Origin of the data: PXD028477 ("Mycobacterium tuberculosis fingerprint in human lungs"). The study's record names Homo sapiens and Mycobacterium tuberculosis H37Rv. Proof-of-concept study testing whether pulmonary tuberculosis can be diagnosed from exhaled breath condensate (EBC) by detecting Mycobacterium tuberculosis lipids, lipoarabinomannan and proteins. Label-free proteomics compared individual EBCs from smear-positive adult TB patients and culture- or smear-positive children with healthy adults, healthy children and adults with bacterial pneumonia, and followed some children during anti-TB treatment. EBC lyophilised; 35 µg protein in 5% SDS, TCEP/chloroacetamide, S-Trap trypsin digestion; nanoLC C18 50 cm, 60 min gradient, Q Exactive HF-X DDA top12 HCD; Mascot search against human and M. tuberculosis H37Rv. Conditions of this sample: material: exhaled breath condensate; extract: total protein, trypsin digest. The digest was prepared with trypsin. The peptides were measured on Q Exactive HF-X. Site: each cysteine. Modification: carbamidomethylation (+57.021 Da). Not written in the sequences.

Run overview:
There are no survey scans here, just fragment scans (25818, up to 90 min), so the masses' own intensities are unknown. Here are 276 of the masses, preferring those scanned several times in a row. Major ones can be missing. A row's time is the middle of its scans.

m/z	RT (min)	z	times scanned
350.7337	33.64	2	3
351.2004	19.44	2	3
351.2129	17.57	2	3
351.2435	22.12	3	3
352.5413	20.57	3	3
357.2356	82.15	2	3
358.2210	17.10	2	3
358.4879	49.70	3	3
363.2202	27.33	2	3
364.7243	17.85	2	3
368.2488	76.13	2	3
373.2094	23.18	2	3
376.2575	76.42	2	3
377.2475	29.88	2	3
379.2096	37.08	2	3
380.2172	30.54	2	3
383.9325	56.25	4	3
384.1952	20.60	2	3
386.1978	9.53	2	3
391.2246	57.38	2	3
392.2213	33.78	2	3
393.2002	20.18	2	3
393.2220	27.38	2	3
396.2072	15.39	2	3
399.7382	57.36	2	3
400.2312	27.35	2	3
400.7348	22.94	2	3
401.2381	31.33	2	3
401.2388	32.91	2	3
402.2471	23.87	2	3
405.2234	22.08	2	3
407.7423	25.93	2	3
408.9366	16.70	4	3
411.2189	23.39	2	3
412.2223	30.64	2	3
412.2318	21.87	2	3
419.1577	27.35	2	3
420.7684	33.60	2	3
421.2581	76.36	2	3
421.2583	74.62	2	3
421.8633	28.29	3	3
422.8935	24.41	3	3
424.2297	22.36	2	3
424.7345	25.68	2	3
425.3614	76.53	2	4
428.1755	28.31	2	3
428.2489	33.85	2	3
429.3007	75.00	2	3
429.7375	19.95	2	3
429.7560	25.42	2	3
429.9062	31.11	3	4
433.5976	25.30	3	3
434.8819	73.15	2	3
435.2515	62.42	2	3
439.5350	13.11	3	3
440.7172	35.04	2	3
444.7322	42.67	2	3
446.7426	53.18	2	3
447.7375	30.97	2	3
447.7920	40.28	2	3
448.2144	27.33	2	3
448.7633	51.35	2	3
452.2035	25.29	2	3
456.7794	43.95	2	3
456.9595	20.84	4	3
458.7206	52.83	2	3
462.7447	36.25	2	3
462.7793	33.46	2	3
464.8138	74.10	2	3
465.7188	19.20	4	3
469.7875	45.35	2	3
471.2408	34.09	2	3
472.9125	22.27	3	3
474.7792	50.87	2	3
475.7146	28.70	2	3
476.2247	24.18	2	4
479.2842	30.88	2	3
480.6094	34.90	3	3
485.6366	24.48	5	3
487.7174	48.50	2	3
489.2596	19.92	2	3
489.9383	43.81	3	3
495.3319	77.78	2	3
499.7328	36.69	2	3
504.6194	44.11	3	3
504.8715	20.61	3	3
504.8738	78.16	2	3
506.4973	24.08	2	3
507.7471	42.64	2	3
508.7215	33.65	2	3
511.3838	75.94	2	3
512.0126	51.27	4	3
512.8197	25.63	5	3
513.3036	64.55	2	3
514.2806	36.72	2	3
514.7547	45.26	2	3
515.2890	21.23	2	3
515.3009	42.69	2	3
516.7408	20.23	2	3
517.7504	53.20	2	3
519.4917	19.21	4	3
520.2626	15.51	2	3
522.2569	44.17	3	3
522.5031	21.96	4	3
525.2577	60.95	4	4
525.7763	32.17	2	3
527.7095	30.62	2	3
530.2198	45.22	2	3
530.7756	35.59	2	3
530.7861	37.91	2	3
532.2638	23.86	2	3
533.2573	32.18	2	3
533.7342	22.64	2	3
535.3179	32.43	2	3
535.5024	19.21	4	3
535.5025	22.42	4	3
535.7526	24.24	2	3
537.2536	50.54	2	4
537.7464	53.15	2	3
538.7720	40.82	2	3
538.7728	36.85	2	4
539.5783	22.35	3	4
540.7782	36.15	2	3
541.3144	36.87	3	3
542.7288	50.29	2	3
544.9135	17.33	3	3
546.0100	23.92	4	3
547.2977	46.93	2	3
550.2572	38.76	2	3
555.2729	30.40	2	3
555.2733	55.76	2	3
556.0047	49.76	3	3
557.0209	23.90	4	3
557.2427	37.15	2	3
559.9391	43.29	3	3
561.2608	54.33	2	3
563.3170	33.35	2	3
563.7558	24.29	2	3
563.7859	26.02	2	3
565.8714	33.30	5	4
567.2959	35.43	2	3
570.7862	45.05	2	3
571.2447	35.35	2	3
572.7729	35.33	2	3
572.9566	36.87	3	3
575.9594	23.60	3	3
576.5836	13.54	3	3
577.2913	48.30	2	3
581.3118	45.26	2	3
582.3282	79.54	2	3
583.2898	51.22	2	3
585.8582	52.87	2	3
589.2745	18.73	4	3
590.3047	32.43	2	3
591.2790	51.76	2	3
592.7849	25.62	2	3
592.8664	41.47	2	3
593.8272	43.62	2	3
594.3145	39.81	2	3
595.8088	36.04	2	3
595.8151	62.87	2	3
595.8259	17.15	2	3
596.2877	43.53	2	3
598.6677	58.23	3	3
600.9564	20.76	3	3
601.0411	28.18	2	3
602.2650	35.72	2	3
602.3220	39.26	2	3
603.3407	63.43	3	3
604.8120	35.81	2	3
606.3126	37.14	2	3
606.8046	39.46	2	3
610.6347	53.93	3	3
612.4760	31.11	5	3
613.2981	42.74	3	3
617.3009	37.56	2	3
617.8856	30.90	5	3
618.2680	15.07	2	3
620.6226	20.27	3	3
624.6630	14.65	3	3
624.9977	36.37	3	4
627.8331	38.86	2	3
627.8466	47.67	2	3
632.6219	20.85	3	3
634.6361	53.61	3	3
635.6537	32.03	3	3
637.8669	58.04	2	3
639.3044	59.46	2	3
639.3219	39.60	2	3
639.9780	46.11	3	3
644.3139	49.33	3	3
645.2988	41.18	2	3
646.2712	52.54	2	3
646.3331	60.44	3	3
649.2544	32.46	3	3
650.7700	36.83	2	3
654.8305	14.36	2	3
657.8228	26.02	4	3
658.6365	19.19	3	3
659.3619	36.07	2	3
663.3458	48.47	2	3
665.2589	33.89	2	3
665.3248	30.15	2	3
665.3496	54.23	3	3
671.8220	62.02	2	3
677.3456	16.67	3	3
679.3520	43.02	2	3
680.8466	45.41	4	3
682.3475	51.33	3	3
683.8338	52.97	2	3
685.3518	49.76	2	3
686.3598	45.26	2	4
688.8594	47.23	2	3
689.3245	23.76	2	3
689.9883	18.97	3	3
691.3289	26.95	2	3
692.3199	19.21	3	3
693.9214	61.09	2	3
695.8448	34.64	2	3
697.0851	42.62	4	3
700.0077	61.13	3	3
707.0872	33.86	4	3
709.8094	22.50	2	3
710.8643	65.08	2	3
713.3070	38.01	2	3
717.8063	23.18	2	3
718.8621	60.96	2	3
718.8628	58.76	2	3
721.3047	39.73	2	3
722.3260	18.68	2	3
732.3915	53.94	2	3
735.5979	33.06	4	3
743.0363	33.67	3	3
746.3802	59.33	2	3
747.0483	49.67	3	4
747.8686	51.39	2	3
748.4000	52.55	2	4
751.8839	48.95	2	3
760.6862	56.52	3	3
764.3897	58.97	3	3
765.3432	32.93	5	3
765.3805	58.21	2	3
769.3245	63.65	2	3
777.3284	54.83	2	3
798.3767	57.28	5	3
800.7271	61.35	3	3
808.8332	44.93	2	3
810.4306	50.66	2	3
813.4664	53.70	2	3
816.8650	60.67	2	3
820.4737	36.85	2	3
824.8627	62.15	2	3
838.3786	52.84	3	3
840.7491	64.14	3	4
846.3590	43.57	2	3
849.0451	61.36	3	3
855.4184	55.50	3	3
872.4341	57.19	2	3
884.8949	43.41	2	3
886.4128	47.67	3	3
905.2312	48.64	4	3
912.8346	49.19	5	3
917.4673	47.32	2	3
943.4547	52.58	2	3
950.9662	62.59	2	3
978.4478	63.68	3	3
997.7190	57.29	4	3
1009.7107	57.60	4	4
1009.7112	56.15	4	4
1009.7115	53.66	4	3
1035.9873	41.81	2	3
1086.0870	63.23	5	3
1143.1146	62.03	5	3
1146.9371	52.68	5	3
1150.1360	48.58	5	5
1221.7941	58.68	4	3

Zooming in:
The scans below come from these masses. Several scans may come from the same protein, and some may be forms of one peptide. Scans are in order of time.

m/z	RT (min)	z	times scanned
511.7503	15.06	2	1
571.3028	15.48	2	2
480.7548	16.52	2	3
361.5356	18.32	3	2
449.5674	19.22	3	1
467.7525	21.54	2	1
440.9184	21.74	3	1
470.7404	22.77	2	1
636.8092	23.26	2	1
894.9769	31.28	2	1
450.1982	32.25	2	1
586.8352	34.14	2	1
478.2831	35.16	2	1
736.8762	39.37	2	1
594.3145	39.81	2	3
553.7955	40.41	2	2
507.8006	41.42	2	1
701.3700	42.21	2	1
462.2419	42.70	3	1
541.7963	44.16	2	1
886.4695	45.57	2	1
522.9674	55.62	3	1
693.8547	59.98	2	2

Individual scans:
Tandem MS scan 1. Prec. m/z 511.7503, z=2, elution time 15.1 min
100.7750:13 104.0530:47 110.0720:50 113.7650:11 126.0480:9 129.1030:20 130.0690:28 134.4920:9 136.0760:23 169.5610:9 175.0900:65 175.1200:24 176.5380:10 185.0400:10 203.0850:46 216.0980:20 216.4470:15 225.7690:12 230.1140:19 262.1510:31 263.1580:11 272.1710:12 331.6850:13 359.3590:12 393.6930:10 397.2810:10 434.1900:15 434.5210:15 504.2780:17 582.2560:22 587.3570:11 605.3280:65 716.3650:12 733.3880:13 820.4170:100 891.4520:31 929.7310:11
Interpreted peaks:
y1 +R: 175.1200
y2 +S: 262.1510
y4 +IE: 504.2780
y5 +T: 605.3280
y6 +Q: 733.3880
y7 +S: 820.4170
y8 +A: 891.4520
b2 +MA: 203.0850
y6-NH3: 716.3650
a2: 175.0900
SQ internal: 216.0980
QT internal: 230.1140
immonium M: 104.0530
Best hit: MASQTIESR - 99%

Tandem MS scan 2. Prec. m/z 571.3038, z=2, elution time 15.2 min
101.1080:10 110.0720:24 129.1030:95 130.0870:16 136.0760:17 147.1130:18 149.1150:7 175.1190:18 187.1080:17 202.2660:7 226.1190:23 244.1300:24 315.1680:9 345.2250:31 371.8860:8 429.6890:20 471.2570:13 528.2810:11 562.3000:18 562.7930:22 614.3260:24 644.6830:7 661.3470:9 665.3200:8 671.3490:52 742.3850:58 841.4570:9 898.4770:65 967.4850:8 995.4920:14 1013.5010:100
Interpreted peaks:
y1 +R: 175.1190
y3 +AV: 345.2250
y6 +PGD: 614.3260
y7 +G: 671.3490
y8 +A: 742.3850
y9 +V: 841.4570
y10 +G: 898.4770
y11 +D: 1013.5010
b2 +KD: 244.1300
b5 +GVA: 471.2570
b6 +G: 528.2810
b11: 967.4850
y11-H2O: 995.4920
b2-H2O: 226.1190
b8-NH3: 665.3200
a1: 101.1080
parent-H2O^2: 562.3000
parent-NH3^2: 562.7930
Best hit: KDGVAGPGDAVR - 99%

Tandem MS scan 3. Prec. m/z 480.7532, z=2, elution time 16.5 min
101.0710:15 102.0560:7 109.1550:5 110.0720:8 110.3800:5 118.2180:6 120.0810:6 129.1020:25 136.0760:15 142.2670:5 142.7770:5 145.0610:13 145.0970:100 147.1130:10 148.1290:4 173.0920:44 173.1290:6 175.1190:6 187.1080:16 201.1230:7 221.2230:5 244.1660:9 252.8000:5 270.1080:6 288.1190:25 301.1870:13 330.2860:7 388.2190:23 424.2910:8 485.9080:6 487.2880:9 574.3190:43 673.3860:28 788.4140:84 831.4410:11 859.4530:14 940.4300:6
Interpreted peaks:
y1 +K: 147.1130
y2 +P: 244.1660
y3 +G: 301.1870
y4 +S: 388.2190
y5 +V: 487.2880
y6 +S: 574.3190
y7 +V: 673.3860
y8 +D: 788.4140
y9 +A: 859.4530
b2 +TA: 173.0920
b3 +D: 288.1190
y1-H2O: 129.1020
b3-H2O: 270.1080
a2: 145.0970
SG internal: 145.0610
VS internal: 187.1080
Best hit: TADVSVSGPK - 99%

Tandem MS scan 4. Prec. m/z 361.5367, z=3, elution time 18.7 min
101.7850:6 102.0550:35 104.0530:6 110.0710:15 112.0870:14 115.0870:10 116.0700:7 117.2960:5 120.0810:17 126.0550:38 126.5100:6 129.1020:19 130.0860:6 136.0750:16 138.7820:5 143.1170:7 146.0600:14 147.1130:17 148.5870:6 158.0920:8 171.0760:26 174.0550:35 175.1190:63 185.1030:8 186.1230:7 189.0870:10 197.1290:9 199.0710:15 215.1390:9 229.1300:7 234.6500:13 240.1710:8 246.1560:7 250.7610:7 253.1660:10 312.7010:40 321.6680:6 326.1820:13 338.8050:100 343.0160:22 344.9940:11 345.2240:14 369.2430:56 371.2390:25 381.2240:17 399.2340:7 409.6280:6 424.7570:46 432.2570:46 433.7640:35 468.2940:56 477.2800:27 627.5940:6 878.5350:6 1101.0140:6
Interpreted peaks:
y1 +R: 175.1190
y3 +PV: 371.2390
y3^2: 186.1230
y4 +P: 468.2940
y4^2: 234.6500
y5^2 +R: 312.7010
y6^2 +L: 369.2430
y7^2 +E: 433.7640
y8^2 +S: 477.2800
y1-NH3: 158.0920
y7-H2O^2: 424.7570
b2-H2O: 199.0710
a1: 102.0550
a2: 189.0870
PV internal: 197.1290
ELR-H2O internal: 381.2240
ELR internal: 399.2340
immonium R-NH3: 112.0870
Best hit: ESELRPPVR - 99%

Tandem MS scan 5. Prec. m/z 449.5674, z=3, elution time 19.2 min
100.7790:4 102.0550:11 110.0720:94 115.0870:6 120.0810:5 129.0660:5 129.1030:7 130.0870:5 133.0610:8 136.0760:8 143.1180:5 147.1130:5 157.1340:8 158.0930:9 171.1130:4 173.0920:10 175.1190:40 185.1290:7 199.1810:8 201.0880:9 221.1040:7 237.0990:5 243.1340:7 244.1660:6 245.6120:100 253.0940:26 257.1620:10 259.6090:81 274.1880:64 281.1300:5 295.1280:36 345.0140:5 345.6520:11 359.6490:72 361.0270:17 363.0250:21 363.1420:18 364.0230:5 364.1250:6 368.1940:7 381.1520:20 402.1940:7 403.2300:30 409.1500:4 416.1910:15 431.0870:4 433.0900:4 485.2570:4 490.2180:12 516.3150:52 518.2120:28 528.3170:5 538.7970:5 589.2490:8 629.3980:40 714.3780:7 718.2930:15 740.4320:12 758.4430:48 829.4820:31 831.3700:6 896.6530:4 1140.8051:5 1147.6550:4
Interpreted peaks:
y1 +R: 175.1190
y2 +V: 274.1880
y3 +E: 403.2300
y4 +I: 516.3150
y5 +I: 629.3980
y6 +E: 758.4430
y7 +A: 829.4820
b2 +HD: 253.0940
b3 +Q: 381.1520
b4 +H: 518.2120
b4^2: 259.6090
b5 +A: 589.2490
b5^2: 295.1280
b6 +E: 718.2930
b6^2: 359.6490
b7 +I: 831.3700
b7^2: 416.1910
y1-NH3: 158.0930
y2-NH3: 257.1620
y6-H2O: 740.4320
y9-H2O^2: 538.7970
b3-H2O: 363.1420
b3-NH3: 364.1250
a4: 490.2180
AE-CO internal: 173.0920
AE internal: 201.0880
EI internal: 243.1340
immonium E: 102.0550
immonium H: 110.0720
Best hit: HDQHAEIIEVR - 99%

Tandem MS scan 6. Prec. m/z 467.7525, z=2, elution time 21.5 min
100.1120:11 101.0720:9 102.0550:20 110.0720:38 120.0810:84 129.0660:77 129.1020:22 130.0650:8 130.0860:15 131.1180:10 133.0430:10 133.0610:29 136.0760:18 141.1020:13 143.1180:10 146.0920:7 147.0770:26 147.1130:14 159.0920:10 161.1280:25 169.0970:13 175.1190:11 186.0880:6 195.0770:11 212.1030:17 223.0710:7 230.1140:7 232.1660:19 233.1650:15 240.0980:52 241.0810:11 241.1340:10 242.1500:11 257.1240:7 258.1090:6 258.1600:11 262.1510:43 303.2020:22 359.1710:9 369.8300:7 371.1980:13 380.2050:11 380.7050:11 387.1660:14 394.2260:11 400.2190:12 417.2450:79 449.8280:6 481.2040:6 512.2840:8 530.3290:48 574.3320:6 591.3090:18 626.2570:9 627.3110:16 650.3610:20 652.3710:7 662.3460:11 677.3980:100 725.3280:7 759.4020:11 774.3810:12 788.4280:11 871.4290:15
Interpreted peaks: nothing assigned
Best hit: unassigned

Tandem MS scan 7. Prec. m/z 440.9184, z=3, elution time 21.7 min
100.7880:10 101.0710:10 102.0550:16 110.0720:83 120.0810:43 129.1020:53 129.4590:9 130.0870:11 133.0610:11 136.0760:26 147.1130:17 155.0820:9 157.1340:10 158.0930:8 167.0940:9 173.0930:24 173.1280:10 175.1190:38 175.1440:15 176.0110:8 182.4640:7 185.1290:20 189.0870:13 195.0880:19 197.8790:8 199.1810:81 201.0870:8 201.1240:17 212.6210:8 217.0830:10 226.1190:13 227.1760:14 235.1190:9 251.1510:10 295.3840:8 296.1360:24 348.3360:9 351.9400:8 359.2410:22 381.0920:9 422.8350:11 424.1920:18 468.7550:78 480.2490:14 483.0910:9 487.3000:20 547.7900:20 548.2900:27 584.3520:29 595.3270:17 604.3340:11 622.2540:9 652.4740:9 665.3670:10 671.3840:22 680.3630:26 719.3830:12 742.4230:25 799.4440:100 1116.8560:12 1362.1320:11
Interpreted peaks:
y1 +R: 175.1190
y3 +AL: 359.2410
y4 +Q: 487.3000
y5 +P: 584.3520
y6 +S: 671.3840
y7 +A: 742.4230
y8 +G: 799.4440
y9^2 +H: 468.7550
y11^2 +TG: 547.7900
y12^2 +L: 604.3340
b2 +LL: 227.1760
y1-NH3: 158.0930
y12-H2O^2: 595.3270
b8-H2O: 719.3830
a2: 199.1810
AL-CO internal: 157.1340
GH-CO internal: 167.0940
AL internal: 185.1290
GH internal: 195.0880
PQ internal: 226.1190
TGH internal: 296.1360
immonium Q: 101.0710
immonium H: 110.0720
y11^2 iso1: 548.2900
Best hit: LLTGHGASPQALR - 99%

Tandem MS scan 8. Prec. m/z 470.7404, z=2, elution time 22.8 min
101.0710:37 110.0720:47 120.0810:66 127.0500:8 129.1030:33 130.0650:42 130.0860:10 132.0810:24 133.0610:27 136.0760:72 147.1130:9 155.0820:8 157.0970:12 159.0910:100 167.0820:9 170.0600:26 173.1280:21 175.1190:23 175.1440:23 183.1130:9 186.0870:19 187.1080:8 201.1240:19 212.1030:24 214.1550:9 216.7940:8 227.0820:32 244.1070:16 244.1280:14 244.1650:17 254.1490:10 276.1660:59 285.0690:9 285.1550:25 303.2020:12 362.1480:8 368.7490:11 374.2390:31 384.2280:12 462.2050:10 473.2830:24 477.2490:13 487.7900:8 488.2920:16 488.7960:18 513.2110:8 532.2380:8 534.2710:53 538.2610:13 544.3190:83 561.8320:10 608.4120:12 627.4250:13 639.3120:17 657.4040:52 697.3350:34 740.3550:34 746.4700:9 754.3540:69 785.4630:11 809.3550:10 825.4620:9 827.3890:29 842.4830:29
Interpreted peaks:
y1 +R: 175.1190
y2 +T: 276.1660
y4 +FD: 538.2610
y5 +T: 639.3120
y6 +T: 740.3550
y7 +S: 827.3890
b2 +LS: 201.1240
b2-H2O: 183.1130
a2: 173.1280
immonium F: 120.0810
Best hit: LSTTFDTR - 99%
Looks chimeric with: VGQIAANIR, 2+, precursor 471.28. Ions: b2 157.0970, b3 285.1550, y4 473.2830, y5 544.3190, y6 657.4040, y7 785.4630, y8 842.4830

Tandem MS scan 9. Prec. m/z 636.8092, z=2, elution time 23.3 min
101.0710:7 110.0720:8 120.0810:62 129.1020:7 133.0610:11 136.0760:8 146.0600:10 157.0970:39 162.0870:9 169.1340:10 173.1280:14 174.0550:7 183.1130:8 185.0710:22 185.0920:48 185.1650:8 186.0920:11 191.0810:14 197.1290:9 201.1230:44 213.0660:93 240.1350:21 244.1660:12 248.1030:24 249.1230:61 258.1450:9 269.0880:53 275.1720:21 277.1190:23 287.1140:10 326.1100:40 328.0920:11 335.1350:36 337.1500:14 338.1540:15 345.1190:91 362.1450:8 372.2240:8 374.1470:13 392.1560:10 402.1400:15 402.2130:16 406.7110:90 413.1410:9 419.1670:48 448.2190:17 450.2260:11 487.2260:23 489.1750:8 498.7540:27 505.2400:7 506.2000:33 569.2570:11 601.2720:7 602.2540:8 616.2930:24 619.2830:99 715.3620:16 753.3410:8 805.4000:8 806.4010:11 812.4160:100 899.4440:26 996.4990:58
Interpreted peaks:
y2 +PK: 244.1660
y3 +Q: 372.2240
y5 +ED: 616.2930
y6 +V: 715.3620
y7 +P: 812.4160
y7^2: 406.7110
y8 +S: 899.4440
y8^2: 450.2260
y9 +P: 996.4990
y9^2: 498.7540
b2 +FE: 277.1190
y1-H2O: 129.1020
a2: 249.1230
PVEDQ internal: 569.2570
immonium Q: 101.0710
immonium F: 120.0810
Best hit: FEPSPVEDQPK - 99%

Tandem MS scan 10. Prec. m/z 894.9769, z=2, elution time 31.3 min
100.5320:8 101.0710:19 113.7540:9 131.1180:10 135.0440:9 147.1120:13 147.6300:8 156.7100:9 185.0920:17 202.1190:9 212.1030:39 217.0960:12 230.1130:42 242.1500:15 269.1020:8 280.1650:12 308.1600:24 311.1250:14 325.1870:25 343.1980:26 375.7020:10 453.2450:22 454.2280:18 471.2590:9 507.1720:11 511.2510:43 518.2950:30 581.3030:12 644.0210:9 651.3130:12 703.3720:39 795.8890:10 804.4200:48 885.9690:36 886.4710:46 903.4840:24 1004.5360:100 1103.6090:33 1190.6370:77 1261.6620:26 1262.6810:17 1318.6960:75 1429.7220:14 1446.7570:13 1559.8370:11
Interpreted peaks:
y1 +K: 147.1120
y5: 518.2950
y7 +GQ: 703.3720
y8 +T: 804.4200
y9 +V: 903.4840
y10 +T: 1004.5360
y11 +V: 1103.6090
y12 +S: 1190.6370
y13 +A: 1261.6620
y14 +G: 1318.6960
y15 +Q: 1446.7570
y16 +L: 1559.8370
b2 +QT: 230.1130
b3 +L: 343.1980
b4 +Q: 471.2590
b9: 886.4710
y15-NH3: 1429.7220
b2-H2O: 212.1030
b3-H2O: 325.1870
b4-H2O: 453.2450
b4-NH3: 454.2280
b5-NH3: 511.2510
b6-H2O: 581.3030
a1: 101.0710
a2: 202.1190
parent-H2O^2: 885.9690
LQ internal: 242.1500
Best hit: QTLQGASVTVTGQGNSLK - 99%

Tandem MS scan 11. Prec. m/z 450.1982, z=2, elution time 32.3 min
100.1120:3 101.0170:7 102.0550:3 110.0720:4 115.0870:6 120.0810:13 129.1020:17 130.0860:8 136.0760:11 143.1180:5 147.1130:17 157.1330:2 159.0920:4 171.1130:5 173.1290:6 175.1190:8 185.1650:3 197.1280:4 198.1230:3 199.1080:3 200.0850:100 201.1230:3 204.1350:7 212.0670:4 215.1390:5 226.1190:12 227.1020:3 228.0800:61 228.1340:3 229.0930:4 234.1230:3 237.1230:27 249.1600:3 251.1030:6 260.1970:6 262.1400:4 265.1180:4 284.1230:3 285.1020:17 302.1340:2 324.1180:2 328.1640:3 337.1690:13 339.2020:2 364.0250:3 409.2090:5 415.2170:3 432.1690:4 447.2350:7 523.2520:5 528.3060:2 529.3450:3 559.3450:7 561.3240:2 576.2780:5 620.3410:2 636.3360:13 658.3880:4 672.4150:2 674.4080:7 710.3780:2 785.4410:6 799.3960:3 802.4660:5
Interpreted peaks:
y1 +K: 147.1130
y2 +G: 204.1350
y4 +GW: 447.2350
y5 +E: 576.2780
y6^2 +P: 337.1690
b3 +[-17.0265]-QDP: 324.1180
y1-H2O: 129.1020
y1-NH3: 130.0860
y6-H2O^2: 328.1640
immonium E: 102.0550
immonium W: 159.0920
Best hit: [-17.0265]-QDPEGWGK - 90%
Looks chimeric with: TYLNFDK, 2+, precursor 450.73. Ions: y2 262.1400, b2 265.1180, y3 409.2090, y4 523.2520, y5 636.3360, y6 799.3960

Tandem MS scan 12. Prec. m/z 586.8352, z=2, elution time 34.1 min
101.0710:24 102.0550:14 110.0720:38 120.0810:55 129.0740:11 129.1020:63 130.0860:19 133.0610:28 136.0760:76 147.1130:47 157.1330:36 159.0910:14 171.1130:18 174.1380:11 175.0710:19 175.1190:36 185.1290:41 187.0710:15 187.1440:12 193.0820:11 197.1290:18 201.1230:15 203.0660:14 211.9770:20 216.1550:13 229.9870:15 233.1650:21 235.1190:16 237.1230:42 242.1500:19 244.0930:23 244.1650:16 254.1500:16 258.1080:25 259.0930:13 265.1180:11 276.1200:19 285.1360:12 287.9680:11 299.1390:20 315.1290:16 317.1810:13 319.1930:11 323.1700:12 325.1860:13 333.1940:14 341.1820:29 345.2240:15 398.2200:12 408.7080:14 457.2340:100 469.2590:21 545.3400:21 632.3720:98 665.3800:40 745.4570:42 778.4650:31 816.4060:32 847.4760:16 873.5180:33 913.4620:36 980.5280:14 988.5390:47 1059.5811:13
Interpreted peaks:
y1 +R: 175.1190
y3 +AV: 345.2240
y5 +TV: 545.3400
y6 +S: 632.3720
y7 +L: 745.4570
y8 +Q: 873.5180
y9 +D: 988.5390
y10 +A: 1059.5811
b2 +LA: 185.1290
a2: 157.1330
ADQ internal: 315.1290
immonium Q: 101.0710
Best hit: LADQLSTVAVR - 99%

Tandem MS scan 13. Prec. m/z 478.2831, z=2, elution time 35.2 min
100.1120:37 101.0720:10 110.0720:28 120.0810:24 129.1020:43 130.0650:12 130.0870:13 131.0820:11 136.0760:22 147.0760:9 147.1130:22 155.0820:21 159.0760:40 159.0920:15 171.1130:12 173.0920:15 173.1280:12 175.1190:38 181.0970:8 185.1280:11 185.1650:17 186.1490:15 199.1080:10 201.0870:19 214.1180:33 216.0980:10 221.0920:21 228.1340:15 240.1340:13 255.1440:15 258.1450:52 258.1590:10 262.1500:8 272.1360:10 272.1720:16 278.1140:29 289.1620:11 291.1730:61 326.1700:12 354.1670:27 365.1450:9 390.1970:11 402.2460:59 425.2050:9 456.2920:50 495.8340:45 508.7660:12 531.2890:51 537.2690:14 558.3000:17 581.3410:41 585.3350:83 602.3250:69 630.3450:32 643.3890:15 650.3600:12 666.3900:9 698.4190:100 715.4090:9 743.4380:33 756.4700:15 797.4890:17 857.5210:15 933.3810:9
Interpreted peaks:
y1 +R: 175.1190
y2 +P: 272.1720
y4 +AL: 456.2920
y5 +E: 585.3350
y6 +I: 698.4190
y7 +V: 797.4890
b2 +TG: 159.0760
b3 +V: 258.1450
y2-NH3: 255.1440
b3-H2O: 240.1340
a2: 131.0820
Best hit: TGVIEALPR - 99%

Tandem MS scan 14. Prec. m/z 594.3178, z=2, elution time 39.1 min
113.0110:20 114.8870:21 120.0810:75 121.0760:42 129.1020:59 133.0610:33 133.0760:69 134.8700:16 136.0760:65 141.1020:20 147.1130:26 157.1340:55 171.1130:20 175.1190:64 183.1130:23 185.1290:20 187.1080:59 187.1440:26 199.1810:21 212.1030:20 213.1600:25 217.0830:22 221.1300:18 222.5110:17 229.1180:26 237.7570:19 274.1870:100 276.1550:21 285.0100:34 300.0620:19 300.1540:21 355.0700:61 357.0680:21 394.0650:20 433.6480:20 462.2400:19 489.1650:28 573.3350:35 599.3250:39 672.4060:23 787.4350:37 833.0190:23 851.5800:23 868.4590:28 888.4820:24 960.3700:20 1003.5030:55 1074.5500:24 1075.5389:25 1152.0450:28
Interpreted peaks:
y1 +R: 175.1190
y2 +V: 274.1870
y5 +IAD: 573.3350
y6 +V: 672.4060
y7 +D: 787.4350
y8 +T: 888.4820
y9 +D: 1003.5030
y10 +A: 1074.5500
b2 +LA: 185.1290
b3 +D: 300.1540
a2: 157.1340
Best hit: LADTDVIADVR - 99%

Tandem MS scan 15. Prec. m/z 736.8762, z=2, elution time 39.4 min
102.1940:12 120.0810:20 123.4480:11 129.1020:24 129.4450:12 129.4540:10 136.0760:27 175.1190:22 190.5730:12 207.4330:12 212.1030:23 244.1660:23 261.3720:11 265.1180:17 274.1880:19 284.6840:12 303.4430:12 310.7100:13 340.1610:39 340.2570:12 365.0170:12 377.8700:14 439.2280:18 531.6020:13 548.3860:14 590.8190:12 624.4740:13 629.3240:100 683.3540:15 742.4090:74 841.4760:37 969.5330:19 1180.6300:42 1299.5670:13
Interpreted peaks:
y1 +R: 175.1190
y2 +V: 274.1880
y5 +PEE: 629.3240
y6 +L: 742.4090
y7 +V: 841.4760
y8 +Q: 969.5330
y10 +PN: 1180.6300
y10^2: 590.8190
a2: 265.1180
PN internal: 212.1030
PNQ internal: 340.1610
PNQV internal: 439.2280
immonium Y: 136.0760
Best hit: EYPNQVLPEEVR - 99%

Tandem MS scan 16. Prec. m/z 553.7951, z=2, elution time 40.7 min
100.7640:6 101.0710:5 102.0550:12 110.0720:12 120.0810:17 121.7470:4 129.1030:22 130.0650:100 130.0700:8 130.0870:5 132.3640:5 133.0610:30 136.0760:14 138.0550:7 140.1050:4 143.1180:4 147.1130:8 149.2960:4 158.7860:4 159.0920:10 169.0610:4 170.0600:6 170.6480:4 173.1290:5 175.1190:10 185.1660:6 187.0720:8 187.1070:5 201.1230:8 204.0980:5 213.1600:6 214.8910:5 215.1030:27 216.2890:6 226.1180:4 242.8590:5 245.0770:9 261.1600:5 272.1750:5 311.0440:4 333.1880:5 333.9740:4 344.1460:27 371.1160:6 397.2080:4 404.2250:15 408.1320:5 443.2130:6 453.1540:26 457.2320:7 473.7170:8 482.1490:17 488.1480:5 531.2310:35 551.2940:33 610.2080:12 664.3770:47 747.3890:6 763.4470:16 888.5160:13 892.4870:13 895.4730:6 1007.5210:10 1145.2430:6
Interpreted peaks:
y1 +R: 175.1190
y3 +TG: 333.1880
y4 +A: 404.2250
y5 +F: 551.2940
y6 +L: 664.3770
y7 +V: 763.4470
y8 +E: 892.4870
y9 +D: 1007.5210
b2 +VD: 215.1030
b3 +E: 344.1460
b4 +V: 443.2130
a2: 187.1070
DEVL internal: 457.2320
immonium E: 102.0550
immonium F: 120.0810
Best hit: VDEVLFATGR - 99%

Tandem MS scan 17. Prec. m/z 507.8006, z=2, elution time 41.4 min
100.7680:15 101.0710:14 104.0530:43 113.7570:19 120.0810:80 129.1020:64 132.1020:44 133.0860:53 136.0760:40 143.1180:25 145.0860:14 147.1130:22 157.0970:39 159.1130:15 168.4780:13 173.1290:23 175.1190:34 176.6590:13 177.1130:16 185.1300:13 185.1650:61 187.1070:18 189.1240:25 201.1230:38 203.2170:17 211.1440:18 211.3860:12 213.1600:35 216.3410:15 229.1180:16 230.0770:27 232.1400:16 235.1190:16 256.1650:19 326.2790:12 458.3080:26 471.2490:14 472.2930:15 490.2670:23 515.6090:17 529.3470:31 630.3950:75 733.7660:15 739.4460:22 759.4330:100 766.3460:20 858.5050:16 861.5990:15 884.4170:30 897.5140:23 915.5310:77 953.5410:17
Interpreted peaks:
y1 +R: 175.1190
y2 +G: 232.1400
y4 +LL: 458.3080
y5 +A: 529.3470
y6 +T: 630.3950
y7 +E: 759.4330
y8 +V: 858.5050
y9 +G: 915.5310
b2 +VG: 157.0970
b3 +V: 256.1650
y9-H2O: 897.5140
a2: 129.1020
Best hit: VGVETALLGR - 99%

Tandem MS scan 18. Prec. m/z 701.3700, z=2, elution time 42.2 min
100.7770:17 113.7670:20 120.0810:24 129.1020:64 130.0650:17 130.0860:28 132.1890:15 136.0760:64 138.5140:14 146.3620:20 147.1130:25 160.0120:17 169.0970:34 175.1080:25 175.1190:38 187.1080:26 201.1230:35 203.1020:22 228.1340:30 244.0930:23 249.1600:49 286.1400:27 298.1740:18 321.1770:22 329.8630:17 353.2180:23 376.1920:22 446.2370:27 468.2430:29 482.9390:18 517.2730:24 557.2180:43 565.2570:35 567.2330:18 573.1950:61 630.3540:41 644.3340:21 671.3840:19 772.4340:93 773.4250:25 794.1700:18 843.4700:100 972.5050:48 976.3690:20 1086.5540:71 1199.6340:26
Interpreted peaks:
y1 +R: 175.1190
y4 +AAE: 446.2370
y5 +A: 517.2730
y6 +L: 630.3540
y8 +AA: 772.4340
y9 +A: 843.4700
y10 +E: 972.5050
y11 +N: 1086.5540
y12 +L: 1199.6340
b2 +TT: 203.1020
b3-H2O: 298.1740
a2: 175.1080
Best hit: TTLNEAAALAAAER - 99%

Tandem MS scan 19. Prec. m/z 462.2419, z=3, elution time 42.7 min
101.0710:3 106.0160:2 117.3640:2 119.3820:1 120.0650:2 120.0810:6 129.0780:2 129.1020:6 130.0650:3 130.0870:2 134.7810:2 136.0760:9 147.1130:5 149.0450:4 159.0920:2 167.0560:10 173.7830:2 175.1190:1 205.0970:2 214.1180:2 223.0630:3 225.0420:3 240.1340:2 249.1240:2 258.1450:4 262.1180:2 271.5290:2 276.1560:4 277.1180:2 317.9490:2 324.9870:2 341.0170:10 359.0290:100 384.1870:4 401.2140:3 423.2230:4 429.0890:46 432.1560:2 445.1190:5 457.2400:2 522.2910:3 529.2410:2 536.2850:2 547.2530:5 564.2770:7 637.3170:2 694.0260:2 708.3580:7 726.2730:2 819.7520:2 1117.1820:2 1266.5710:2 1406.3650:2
Interpreted peaks:
y1 +K: 147.1130
y2 +E: 276.1560
y3 +F: 423.2230
y4 +V: 522.2910
y5 +D: 637.3170
y6 +A: 708.3580
b4: 401.2140
b5 +Y: 564.2770
y1-H2O: 129.1020
y1-NH3: 130.0870
y2-H2O: 258.1450
b4-NH3: 384.1870
b5-NH3: 547.2530
a5: 536.2850
immonium F: 120.0810
immonium Y: 136.0760
Best hit: KGTNYLADVFEK - 99%

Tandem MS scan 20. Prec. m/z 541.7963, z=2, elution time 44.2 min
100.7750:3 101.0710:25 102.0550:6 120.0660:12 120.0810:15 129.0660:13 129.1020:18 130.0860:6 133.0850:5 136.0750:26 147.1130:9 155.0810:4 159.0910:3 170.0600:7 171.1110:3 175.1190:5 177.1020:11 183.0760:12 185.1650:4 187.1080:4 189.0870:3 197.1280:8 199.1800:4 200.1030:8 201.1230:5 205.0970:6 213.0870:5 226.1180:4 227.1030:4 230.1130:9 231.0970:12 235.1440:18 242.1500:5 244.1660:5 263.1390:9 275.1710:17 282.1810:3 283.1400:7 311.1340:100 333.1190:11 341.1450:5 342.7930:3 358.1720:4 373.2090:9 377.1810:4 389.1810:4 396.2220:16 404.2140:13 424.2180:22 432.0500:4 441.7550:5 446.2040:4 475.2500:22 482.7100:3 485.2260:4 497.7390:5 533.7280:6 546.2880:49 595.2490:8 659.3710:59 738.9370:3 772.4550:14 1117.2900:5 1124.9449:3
Interpreted peaks:
y1 +K: 147.1130
y3 +GA: 275.1710
y4 +E: 404.2140
y5 +A: 475.2500
y6 +A: 546.2880
y7 +L: 659.3710
y8 +I: 772.4550
b2 +[-17.0265]-QA: 183.0760
b3 +Q: 311.1340
b4 +I: 424.2180
y1-H2O: 129.1020
y1-NH3: 130.0860
y2-NH3: 201.1230
y9-H2O^2: 441.7550
a2: 155.0810
a3: 283.1400
a4: 396.2220
GA internal: 129.0660
AQ internal: 200.1030
QI internal: 242.1500
immonium Q: 101.0710
immonium E: 102.0550
Best hit: [-17.0265]-QAQILAAEGAK - 99%

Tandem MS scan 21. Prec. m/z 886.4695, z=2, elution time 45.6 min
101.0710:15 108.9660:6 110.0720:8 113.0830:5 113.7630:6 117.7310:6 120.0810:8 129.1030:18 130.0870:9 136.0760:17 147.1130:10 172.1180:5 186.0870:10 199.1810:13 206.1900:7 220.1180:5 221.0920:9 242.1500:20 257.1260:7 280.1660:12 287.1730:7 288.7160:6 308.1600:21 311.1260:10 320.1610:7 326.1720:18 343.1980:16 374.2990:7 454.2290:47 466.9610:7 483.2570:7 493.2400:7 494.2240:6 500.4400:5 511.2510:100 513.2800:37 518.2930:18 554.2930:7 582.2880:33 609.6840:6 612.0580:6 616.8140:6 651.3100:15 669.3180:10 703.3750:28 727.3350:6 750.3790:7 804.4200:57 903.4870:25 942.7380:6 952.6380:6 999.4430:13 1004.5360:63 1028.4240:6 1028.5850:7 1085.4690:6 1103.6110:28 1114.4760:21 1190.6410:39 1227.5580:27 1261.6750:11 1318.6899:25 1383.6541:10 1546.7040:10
Relative to scan 10, the neutral mass is about 17.01 Da lighter. The peaks in common include scan 10's y7, y8, y9, y10, y11, y12, y13 and y14.
Interpreted peaks:
y1 +K: 147.1130
y5: 518.2930
y7 +GQ: 703.3750
y8 +T: 804.4200
y9 +V: 903.4870
y10 +T: 1004.5360
y11 +V: 1103.6110
y12 +S: 1190.6410
y13 +A: 1261.6750
y14 +G: 1318.6899
b3 +[-17.0265]-QTL: 326.1720
b4 +Q: 454.2290
b5 +G: 511.2510
b6 +A: 582.2880
b7 +S: 669.3180
y1-H2O: 129.1030
y1-NH3: 130.0870
b3-H2O: 308.1600
b5-H2O: 493.2400
b5-NH3: 494.2240
b7-H2O: 651.3100
b8-H2O: 750.3790
a5: 483.2570
a6: 554.2930
QG internal: 186.0870
LQ internal: 242.1500
QGA internal: 257.1260
TLQ internal: 343.1980
immonium Q: 101.0710
Best hit: [-17.0265]-QTLQGASVTVTGQGNSLK - 90%

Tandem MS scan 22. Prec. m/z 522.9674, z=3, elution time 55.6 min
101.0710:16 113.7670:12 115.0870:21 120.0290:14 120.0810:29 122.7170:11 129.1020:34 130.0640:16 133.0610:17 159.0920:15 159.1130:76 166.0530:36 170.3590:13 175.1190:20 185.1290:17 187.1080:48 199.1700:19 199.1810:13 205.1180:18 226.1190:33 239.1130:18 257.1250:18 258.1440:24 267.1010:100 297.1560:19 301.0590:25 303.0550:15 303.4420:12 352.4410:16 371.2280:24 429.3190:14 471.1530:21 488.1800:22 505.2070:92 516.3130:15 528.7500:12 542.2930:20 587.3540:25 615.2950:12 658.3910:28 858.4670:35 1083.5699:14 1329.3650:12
Interpreted peaks:
y1 +R: 175.1190
y4 +VIE: 516.3130
y5 +A: 587.3540
y6 +A: 658.3910
y8 +AE: 858.4670
y10 +PQ: 1083.5699
y10^2: 542.2930
b2 +SV: 187.1080
b3 +A: 258.1440
b4 +L: 371.2280
a2: 159.1130
PQA internal: 297.1560
immonium Q: 101.0710
Best hit: SVALIPQAEAAVIER - 99%

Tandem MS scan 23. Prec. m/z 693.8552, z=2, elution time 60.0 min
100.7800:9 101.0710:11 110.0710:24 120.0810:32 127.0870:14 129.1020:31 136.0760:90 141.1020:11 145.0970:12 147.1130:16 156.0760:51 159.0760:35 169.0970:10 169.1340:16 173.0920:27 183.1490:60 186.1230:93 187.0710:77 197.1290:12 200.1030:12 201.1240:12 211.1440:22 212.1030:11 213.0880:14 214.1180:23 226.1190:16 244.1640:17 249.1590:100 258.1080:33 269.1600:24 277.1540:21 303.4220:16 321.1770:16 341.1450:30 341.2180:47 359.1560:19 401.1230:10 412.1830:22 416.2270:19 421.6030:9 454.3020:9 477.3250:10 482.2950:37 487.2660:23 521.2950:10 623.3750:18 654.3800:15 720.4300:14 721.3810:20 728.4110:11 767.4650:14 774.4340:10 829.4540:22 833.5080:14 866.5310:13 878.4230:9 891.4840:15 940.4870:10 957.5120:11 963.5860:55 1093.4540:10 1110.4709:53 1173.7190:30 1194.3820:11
Interpreted peaks:
y1 +H: 156.0760
y2 +L: 269.1600
y3 +F: 416.2270
y4 +A: 487.2660
y6 +LQ: 728.4110
y7 +T: 829.4540
y8 +Q: 957.5120
b2 +DA: 187.0710
b3 +A: 258.1080
b4 +T: 359.1560
y8-NH3: 940.4870
b4-H2O: 341.1450
b5-H2O: 412.1830
a2: 159.0760
immonium Q: 101.0710
immonium H: 110.0710
immonium F: 120.0810
Best hit: DAATAQTLQAFLH - 99%

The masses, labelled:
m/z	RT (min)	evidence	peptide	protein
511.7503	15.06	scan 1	MASQTIESR	eccC5
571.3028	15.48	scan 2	KDGVAGPGDAVR	Possible conserved membrane or secreted protein (O33272)
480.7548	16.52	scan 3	TADVSVSGPK	mtb12
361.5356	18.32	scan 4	ESELRPPVR	eccC5
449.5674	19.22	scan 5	HDQHAEIIEVR	Rv2302
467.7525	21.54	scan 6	not assigned	-
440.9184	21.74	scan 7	LLTGHGASPQALR	clpB
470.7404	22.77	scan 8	LSTTFDTR	parB
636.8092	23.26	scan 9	FEPSPVEDQPK	Rv1488
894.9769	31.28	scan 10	QTLQGASVTVTGQGNSLK	mpt70
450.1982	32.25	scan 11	[-17.0265]-QDPEGWGK	pstS1
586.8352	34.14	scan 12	LADQLSTVAVR	Probable oxidoreductase (O53622)
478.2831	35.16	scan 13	TGVIEALPR	eccC5
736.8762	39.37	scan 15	EYPNQVLPEEVR	phoU1
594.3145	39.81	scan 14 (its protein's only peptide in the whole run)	LADTDVIADVR	histidine kinase (Q93IG6) (rests on one peptide)
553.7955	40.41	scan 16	VDEVLFATGR	lpdB
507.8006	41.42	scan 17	VGVETALLGR	phoU1
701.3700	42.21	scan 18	TTLNEAAALAAAER	Pyridoxamine 5'-phosphate oxidase N-terminal domain-containing protein (A0AAQ2Z3Q9)
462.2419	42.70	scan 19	KGTNYLADVFEK	S100A7
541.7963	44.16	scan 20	[-17.0265]-QAQILAAEGAK	Rv1488
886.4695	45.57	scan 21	[-17.0265]-QTLQGASVTVTGQGNSLK	mpt70
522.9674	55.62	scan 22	SVALIPQAEAAVIER	Rv1488
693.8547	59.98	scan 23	DAATAQTLQAFLH	pstS1

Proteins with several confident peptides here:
- Scans 1, 4 and 13: 3 peptides of ESX-5 secretion system protein EccC5 (eccC5, P9WNA5, Mycobacterium tuberculosis). These scans cover residues 370-378, 647-655 and 1026-1034 of its 1391 residues.
- Scans 9, 20 and 22: 3 peptides of Uncharacterized protein Rv1488 (Rv1488, P9WPR9, Mycobacterium tuberculosis). These scans cover residues 25-39, 211-221 and 322-332 of its 381 residues.
- Scans 11 and 23: 2 peptides of Phosphate-binding protein PstS 1 (pstS1, P9WGU1, Mycobacterium tuberculosis). These scans cover residues 202-209 and 325-337 of its 374 residues.
- Scans 15 and 17: 2 peptides of Phosphate-specific transport system accessory protein PhoU homolog 1 (phoU1, P9WI97, Mycobacterium tuberculosis). These scans cover residues 107-118 and 179-188 of its 221 residues.